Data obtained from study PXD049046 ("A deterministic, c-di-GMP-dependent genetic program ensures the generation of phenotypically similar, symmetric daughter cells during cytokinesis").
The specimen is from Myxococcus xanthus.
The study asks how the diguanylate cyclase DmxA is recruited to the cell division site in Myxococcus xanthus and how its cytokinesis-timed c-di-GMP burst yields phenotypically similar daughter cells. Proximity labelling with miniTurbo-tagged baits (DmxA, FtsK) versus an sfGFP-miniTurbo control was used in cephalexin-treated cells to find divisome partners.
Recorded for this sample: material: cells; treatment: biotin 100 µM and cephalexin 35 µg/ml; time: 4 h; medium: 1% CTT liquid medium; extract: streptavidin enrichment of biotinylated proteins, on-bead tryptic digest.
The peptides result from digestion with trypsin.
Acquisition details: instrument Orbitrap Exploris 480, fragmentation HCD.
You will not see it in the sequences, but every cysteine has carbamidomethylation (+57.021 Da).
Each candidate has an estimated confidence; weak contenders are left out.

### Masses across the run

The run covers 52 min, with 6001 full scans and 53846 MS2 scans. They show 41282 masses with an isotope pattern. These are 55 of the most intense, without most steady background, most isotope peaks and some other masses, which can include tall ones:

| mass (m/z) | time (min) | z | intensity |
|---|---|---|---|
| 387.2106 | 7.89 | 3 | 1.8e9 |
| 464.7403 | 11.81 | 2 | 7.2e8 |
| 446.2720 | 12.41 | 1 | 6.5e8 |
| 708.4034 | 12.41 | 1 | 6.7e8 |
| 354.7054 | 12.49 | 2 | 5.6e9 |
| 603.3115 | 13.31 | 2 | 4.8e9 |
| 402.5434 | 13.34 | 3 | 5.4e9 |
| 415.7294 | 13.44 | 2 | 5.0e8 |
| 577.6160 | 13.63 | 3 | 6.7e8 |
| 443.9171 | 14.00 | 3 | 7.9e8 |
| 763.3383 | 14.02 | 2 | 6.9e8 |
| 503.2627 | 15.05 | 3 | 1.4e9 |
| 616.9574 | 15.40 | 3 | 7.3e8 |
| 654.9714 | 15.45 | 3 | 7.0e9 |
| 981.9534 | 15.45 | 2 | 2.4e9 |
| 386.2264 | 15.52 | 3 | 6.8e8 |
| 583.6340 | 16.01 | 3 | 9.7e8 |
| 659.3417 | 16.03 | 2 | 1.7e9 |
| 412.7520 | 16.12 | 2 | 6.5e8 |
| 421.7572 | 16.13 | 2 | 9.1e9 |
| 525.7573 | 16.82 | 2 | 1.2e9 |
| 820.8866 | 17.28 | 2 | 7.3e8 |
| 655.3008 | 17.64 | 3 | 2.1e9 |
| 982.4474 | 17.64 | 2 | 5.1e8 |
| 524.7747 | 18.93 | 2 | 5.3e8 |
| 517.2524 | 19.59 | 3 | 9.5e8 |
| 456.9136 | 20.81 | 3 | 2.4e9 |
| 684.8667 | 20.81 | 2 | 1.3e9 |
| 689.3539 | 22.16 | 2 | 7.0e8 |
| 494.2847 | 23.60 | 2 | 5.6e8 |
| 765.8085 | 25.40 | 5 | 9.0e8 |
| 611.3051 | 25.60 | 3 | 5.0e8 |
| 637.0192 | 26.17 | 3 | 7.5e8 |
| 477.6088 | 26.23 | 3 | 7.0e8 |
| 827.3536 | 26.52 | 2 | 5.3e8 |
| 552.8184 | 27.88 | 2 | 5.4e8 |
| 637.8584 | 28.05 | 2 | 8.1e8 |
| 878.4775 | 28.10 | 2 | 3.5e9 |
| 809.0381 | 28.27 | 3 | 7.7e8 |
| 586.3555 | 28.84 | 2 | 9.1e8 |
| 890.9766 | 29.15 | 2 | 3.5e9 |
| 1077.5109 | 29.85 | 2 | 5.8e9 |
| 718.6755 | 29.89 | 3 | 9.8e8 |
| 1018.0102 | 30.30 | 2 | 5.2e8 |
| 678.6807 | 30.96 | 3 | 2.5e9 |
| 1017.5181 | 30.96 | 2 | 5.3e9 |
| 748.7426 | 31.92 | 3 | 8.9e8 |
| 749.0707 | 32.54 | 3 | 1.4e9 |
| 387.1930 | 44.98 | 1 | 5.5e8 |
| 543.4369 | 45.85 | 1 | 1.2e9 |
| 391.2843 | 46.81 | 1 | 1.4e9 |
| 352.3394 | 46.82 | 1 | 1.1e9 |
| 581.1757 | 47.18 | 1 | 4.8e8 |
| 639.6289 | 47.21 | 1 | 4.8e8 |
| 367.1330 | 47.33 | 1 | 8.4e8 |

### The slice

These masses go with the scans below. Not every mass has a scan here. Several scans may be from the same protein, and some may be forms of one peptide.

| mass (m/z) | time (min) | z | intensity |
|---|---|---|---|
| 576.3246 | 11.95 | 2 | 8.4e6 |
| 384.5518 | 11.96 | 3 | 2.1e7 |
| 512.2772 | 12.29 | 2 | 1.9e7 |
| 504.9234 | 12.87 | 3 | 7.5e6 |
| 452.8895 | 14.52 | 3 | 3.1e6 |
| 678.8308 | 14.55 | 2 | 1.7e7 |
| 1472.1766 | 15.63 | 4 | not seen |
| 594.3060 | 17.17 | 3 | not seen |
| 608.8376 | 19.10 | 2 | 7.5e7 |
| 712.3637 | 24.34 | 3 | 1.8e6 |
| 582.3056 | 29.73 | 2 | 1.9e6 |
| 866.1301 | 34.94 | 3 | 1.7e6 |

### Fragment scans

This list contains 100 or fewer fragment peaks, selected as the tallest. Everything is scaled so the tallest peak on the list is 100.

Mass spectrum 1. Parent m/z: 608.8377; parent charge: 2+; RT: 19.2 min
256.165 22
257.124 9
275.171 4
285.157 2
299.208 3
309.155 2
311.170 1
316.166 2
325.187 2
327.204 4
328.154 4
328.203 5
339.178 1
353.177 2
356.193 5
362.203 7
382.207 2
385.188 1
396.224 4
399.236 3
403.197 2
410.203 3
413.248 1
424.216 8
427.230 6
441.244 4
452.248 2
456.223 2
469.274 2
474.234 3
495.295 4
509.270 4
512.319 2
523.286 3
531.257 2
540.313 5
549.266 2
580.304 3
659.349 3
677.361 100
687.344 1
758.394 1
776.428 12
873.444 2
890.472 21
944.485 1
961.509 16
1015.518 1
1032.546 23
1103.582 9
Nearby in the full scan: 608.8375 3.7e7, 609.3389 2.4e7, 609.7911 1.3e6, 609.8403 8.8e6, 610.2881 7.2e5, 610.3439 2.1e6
Peak identities:
256.165  b3
299.208  a4
325.187  internal-NIP
327.204  b4
873.444  y7-17
890.472  y7
944.485  y8-17
961.509  y8
1015.518  y9-17
1032.546  y9
1103.582  y10
Proposed peptides:
1. LAAAYLDNIPR (prob. 90%)

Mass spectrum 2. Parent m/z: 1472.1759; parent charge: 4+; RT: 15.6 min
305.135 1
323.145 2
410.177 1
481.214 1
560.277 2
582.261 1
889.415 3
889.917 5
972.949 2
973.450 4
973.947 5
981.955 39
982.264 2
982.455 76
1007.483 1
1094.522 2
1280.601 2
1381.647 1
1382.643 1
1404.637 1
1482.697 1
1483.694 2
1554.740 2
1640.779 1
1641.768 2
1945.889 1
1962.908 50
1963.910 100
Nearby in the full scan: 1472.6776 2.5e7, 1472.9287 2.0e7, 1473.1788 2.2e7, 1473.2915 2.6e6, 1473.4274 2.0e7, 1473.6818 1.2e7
Peak identities: -
Proposed peptides: no peptide assigned

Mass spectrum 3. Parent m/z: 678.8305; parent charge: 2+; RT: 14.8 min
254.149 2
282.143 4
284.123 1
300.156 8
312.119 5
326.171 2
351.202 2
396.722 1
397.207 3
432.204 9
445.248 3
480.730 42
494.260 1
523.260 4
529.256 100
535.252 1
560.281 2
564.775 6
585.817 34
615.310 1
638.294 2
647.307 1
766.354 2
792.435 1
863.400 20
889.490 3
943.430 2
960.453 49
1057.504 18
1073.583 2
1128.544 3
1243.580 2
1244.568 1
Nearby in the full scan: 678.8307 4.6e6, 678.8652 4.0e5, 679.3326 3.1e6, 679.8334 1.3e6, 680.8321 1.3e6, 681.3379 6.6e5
Peak identities:
282.143  b3-18
284.123  internal-DAP
300.156  b3
397.207  b4
432.204  y7^2
480.730  y8^2
494.260  b5
523.260  y4
529.256  y9^2
535.252  internal-PPPQD
564.775  y10^2
638.294  y5
766.354  y6
863.400  y7
943.430  y8-17
960.453  y8
1057.504  y9
1128.544  y10
1243.580  y11
Proposed peptides:
1. LDAPPPQDNSFR (prob. 99%)

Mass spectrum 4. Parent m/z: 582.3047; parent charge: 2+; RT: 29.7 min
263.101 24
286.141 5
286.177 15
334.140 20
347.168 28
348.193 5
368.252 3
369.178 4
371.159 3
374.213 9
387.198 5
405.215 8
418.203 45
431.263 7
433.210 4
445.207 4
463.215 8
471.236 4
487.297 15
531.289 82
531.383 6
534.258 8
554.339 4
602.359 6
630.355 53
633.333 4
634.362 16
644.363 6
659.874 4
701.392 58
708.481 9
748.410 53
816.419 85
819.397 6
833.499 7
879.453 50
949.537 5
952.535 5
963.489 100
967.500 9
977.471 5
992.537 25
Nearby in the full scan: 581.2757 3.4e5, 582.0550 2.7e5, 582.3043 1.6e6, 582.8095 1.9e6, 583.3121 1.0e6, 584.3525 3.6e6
Peak identities:
263.101  internal-FD
286.141  internal-DAV
334.140  internal-FDA
347.168  y3
348.193  b3
418.203  y4
433.210  internal-FDAV
445.207  b4-18
463.215  b4
531.289  y5
534.258  b5
630.355  y6
633.333  b6
701.392  y7
816.419  y8
963.489  y9
Proposed peptides:
1. SLFDAVLAGDR (prob. 99%)

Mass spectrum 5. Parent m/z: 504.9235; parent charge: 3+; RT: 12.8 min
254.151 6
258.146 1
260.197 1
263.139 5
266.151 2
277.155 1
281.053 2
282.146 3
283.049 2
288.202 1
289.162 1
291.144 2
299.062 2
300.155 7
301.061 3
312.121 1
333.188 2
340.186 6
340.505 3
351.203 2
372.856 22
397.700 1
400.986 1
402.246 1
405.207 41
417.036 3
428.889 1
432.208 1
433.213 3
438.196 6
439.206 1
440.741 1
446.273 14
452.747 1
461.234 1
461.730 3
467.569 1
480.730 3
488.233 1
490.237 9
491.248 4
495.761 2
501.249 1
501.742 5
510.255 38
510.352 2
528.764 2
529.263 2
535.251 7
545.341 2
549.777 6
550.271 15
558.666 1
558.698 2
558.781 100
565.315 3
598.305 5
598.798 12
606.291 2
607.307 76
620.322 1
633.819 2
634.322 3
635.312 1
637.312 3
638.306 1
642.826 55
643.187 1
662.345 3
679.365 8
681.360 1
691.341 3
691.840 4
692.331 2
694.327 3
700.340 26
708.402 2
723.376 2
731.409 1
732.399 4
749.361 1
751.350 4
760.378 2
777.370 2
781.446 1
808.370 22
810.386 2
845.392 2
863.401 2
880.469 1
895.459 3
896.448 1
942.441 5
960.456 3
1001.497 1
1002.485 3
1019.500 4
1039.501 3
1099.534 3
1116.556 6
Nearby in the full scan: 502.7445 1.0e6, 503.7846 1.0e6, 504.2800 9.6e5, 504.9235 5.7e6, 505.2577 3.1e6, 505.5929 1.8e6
Against scan 3, the neutral mass is about 156.10 Da heavier. The peaks in common include scan 3's b3. Shifted by that mass, divided by the ion's charge: scan 3's y4 to 679.365 (y5 here), y7 to 1019.500 (y8 here), y7^2 to 510.255 (y8^2 here), y8 to 1116.556 (y9 here), y8^2 to 558.781 (y9^2 here).
Peak identities:
266.151  internal-APP
282.146  b3-18
300.155  b3
340.186  y5^2
397.700  y6^2
405.207  y10^3
428.889  y11^3
438.196  internal-PPQD
461.730  y7^2
501.249  y8-18^2
501.742  y8-17^2
510.255  y8^2
535.251  internal-PPPQD
549.777  y9-18^2
550.271  y9-17^2
558.781  y9^2
565.315  y4
598.305  y10-18^2
598.798  y10-17^2
607.307  y10^2
633.819  y11-18^2
642.826  y11^2
679.365  y5
691.341  y12-18^2
691.840  y12-18^2+i
700.340  y12^2
777.370  y6-17
1001.497  y8-18
1002.485  y8-17
1019.500  y8
1099.534  y9-17
1116.556  y9
Proposed peptides:
1. LDAPPPQDNSFRR (prob. 99%)

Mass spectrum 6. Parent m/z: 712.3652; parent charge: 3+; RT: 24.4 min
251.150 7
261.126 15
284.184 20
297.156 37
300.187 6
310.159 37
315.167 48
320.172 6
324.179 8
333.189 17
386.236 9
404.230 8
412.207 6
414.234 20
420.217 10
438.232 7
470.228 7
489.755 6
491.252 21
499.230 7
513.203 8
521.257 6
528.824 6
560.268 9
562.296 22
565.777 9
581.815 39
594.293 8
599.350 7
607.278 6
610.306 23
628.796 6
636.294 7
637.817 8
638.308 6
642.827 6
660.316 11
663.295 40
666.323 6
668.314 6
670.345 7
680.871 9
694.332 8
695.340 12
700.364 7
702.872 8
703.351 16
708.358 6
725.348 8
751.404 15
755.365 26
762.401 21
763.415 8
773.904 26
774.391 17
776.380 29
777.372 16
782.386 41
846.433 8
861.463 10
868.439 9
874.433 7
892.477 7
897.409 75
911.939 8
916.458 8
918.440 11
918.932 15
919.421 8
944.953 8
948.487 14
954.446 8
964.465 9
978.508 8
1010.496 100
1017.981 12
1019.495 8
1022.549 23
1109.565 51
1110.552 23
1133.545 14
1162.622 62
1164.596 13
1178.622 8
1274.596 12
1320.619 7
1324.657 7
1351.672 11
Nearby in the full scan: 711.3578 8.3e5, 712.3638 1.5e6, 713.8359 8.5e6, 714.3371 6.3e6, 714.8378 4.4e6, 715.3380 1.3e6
Peak identities:
491.252  y5
565.777  y9^2
594.293  y10^2
599.350  b7
628.796  y11-18^2
637.817  y11^2
663.295  y7
762.401  b8
776.380  y8
911.939  y17^2
1274.596  y11
Proposed peptides:
1. KLASAGAYVSGK(bio)LGDDGATK (prob. 40%)

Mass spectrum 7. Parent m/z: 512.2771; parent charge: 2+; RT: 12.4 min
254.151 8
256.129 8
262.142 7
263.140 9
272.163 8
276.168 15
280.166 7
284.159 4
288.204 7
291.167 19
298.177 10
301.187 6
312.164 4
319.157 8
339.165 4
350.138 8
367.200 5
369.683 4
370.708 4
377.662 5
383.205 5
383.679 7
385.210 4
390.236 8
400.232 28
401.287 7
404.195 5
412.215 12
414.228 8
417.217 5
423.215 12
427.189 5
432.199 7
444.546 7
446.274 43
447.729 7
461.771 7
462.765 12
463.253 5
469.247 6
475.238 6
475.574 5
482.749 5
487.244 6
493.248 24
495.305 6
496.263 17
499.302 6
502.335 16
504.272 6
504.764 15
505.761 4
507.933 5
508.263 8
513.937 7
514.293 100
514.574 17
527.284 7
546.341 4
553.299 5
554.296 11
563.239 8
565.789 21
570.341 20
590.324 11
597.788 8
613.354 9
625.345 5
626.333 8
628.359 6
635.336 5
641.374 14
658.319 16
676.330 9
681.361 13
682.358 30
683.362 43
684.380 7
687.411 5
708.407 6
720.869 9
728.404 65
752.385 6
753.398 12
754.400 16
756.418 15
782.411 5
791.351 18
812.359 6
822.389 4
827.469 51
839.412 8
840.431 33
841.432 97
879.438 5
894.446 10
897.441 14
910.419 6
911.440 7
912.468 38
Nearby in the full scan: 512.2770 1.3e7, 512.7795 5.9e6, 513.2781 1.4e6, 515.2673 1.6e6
Peak identities:
254.151  b3-18
272.163  b3
291.167  y3
390.236  y4
553.299  y5
681.361  y7
752.385  y8
822.389  y9-17
839.412  y9
Proposed peptides:
1. LASAGAYVSGK (prob. 90%)

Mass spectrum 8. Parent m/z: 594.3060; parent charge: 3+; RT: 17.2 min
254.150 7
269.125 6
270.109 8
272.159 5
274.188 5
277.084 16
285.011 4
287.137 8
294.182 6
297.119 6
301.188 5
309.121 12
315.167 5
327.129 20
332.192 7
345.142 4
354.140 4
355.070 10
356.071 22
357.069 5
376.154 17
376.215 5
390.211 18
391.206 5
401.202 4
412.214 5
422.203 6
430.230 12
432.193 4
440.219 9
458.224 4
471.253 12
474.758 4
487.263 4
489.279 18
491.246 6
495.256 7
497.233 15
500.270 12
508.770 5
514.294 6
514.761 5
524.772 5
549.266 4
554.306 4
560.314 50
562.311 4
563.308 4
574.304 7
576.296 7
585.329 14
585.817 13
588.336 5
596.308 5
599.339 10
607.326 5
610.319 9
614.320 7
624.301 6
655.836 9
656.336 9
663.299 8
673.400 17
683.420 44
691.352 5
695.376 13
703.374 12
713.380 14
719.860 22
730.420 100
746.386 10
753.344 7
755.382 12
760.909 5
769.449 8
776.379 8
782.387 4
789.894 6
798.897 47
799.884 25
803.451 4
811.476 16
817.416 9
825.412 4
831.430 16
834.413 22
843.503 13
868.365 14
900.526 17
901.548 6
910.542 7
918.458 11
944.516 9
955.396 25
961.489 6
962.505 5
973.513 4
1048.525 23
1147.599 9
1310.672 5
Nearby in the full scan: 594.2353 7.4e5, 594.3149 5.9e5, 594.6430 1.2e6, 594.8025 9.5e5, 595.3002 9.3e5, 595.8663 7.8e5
Compared with scan 7, the neutral mass is about 757.36 Da heavier. The peaks in common include that scan's b3. Moved by the same mass: that scan's y3 to 1048.525 (y11 here), y4 to 1147.599 (y12 here), y5 to 1310.672 (y13 here).
Peak identities:
254.150  b3-18
272.159  b3
287.137  internal-ASAG
301.188  y3-18
376.215  y4
471.253  b6
491.246  y5
524.772  y11^2
574.304  y12^2
588.336  b13^2
655.836  y13^2
656.336  y13^2+i
663.299  y7
691.352  y14^2
719.860  y15^2
746.386  y16-18^2
755.382  y16^2
776.379  y8
789.894  y17-18^2
798.897  y17^2
825.412  y18-18^2
834.413  y18^2
961.489  y10
1048.525  y11
1147.599  y12
1310.672  y13
Proposed peptides:
1. LASAGAYVSGKLGDDGATK (prob. 99%)
Likely interfering peptide: EGTGLGLAVSQR, charge 2, m/z 594.32; its peaks: b4 345.142, y3 390.211, b5 458.224, y4 489.279, y5 560.314, y6 673.400, y7 730.420, y8 843.503, y9 900.526

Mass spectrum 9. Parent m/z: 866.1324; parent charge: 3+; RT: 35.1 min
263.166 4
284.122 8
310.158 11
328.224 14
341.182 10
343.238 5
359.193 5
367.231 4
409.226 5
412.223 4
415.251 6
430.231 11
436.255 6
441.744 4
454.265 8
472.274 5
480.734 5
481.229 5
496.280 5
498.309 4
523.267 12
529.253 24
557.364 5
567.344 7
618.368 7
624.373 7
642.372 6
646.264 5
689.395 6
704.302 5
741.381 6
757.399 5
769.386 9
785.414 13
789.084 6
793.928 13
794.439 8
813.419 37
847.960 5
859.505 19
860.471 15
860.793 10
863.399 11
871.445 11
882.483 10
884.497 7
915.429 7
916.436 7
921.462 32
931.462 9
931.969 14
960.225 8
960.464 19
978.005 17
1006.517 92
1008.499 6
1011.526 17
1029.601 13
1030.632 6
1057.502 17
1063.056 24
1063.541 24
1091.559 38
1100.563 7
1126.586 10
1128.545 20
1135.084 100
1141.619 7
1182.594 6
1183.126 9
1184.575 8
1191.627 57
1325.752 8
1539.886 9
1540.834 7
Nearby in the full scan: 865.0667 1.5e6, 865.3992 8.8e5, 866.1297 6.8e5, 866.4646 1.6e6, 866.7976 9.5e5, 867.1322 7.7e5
Compared with scan 3, the neutral mass is about 1239.73 Da heavier. Recurring here: scan 3's y4, y7, y8, y8^2, y9, y9^2 and y10. Shifted by that mass: that scan's b3 to 1539.886 (b15 here).
Peak identities:
284.122  internal-DAP
328.224  b3
409.226  y3
415.251  b4
454.265  b5-18
472.274  b5
480.734  y8^2
523.267  y4
529.253  y9^2
567.344  b6-18
624.373  b7-18
642.372  b7
813.419  y14^2
860.471  p-17^3
863.399  y7
921.462  y16^2
960.464  y8
978.005  y17^2
1006.517  y18^2
1057.502  y9
1063.056  y19^2
1091.559  y20^2
1126.586  y21-17^2
1128.545  y10
1135.084  y21^2
1183.126  y22-17^2
1191.627  y22^2
1539.886  b15
Proposed peptides:
1. TLLSGLGITDLRLDAPPPQDNSFR (prob. 99%)

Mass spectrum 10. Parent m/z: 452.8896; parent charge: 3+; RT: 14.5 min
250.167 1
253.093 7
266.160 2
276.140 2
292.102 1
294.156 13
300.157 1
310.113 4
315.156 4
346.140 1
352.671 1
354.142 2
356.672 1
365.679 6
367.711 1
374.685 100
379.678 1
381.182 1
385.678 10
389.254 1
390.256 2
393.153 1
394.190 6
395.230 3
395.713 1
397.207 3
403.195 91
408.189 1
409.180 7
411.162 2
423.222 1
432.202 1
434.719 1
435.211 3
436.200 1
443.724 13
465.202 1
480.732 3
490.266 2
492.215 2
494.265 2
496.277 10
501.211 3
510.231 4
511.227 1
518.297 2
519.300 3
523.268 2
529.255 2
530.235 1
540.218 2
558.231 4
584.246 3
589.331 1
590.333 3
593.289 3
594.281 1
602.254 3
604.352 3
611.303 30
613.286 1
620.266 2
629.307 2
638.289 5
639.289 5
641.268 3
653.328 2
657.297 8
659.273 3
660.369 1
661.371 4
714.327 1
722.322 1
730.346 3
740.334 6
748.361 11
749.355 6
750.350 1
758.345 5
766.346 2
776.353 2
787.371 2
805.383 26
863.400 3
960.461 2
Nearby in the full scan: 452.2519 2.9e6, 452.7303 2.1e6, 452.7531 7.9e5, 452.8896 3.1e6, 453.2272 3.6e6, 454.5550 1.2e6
Same neutral mass as scan 3, at another charge and at about the same time. Shared peaks include scan 3's y4, y5, y6, y7, y7^2, y8, y8^2 and y9^2.
Peak identities:
300.157  b3
397.207  b4
432.202  y7^2
480.732  y8^2
494.265  b5
523.268  y4
529.255  y9^2
613.286  y11-18^2
638.289  y5
766.346  y6
863.400  y7
960.461  y8
Proposed peptides:
1. LDAPPPQDNSFR (prob. 90%)
Likely interfering peptide: ELAAEITR, charge 2, m/z 451.75; its peaks: y3 389.254, y4 518.297, y5 589.331, y6 660.369

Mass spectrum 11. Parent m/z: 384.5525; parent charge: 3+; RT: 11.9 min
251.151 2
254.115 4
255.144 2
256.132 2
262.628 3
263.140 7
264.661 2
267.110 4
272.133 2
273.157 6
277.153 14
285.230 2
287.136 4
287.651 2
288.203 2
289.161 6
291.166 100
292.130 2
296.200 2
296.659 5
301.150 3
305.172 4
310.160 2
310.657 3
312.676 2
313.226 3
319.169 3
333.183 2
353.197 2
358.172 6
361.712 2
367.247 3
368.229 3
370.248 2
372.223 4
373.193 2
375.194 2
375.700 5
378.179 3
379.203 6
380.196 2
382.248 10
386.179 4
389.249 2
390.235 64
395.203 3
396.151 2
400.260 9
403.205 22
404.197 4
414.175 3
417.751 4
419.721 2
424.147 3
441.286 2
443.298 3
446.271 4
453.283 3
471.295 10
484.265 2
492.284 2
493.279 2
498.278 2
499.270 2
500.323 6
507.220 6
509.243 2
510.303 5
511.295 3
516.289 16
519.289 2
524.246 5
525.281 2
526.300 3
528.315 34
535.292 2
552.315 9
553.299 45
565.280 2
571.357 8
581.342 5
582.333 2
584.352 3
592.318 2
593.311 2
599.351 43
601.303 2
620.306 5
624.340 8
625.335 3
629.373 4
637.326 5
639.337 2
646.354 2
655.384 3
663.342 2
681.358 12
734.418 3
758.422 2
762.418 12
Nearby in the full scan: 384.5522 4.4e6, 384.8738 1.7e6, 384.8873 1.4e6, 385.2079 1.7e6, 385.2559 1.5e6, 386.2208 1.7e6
Against scan 7, this peptide measures about 128.10 Da heavier. Recurring here: that scan's y3, y4, y5 and y7. Shifted by that mass: scan 7's b3 to 400.260 (b4 here).
Peak identities:
263.140  internal-YV
264.661  b6^2
273.157  y3-18
277.153  y5^2
285.230  a3
287.136  internal-ASAG
291.166  y3
292.130  internal-GAY
296.200  b3-17
312.676  y6^2
313.226  b3
372.223  y4-18
373.193  b8-17^2
382.248  b4-18
390.235  y4
400.260  b4
443.298  a5
453.283  b5-18
471.295  b5
500.323  a6
510.303  b6-18
511.295  b6-17
528.315  b6
535.292  y5-18
553.299  y5
571.357  a7
581.342  b7-18
582.333  b7-17
599.351  b7
624.340  y6
663.342  y7-18
681.358  y7
734.418  a8
762.418  b8
Proposed peptides:
1. KLASAGAYVSGK (prob. 99%)
Likely interfering peptide: KEHELINNR, charge 3, m/z 384.88; its peaks: y2 289.161, b3 395.203, y3 403.205, y4 516.289, b4 524.246, y5 629.373, y6 758.422

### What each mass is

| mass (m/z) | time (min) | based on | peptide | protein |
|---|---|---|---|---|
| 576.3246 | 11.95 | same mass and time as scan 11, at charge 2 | KLASAGAYVSGK | Ankyrin repeat protein (Q1DFK8) |
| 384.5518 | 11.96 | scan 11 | KLASAGAYVSGK | Ankyrin repeat protein (Q1DFK8) |
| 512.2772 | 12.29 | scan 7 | LASAGAYVSGK | Ankyrin repeat protein (Q1DFK8) |
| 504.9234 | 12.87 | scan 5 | LDAPPPQDNSFRR | Ankyrin repeat protein (Q1DFK8) |
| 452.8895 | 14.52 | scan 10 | LDAPPPQDNSFR | Ankyrin repeat protein (Q1DFK8) |
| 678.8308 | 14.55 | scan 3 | LDAPPPQDNSFR | Ankyrin repeat protein (Q1DFK8) |
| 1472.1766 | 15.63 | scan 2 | unknown | - |
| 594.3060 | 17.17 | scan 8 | LASAGAYVSGKLGDDGATK | Ankyrin repeat protein (Q1DFK8) |
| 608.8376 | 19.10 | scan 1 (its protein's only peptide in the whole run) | LAAAYLDNIPR | Phosphodiesterase (A0A7Y4IKD9) (rests on one peptide) |
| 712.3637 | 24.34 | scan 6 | KLASAGAYVSGK(bio)LGDDGATK (only a guess) | Ankyrin repeat protein (Q1DFK8), if the peptide is right |
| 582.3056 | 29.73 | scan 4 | SLFDAVLAGDR | Ankyrin repeat protein (Q1DFK8) |
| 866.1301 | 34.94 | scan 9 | TLLSGLGITDLRLDAPPPQDNSFR | Ankyrin repeat protein (Q1DFK8) |

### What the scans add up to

- Scans 3, 4, 5, 7, 8, 9, 10 and 11: 7 peptides of Ankyrin repeat protein (MXAN_0285, Q1DFK8). These scans cover residues 10-20 and 106-150 of its 164 residues. Scan 6 may belong here too.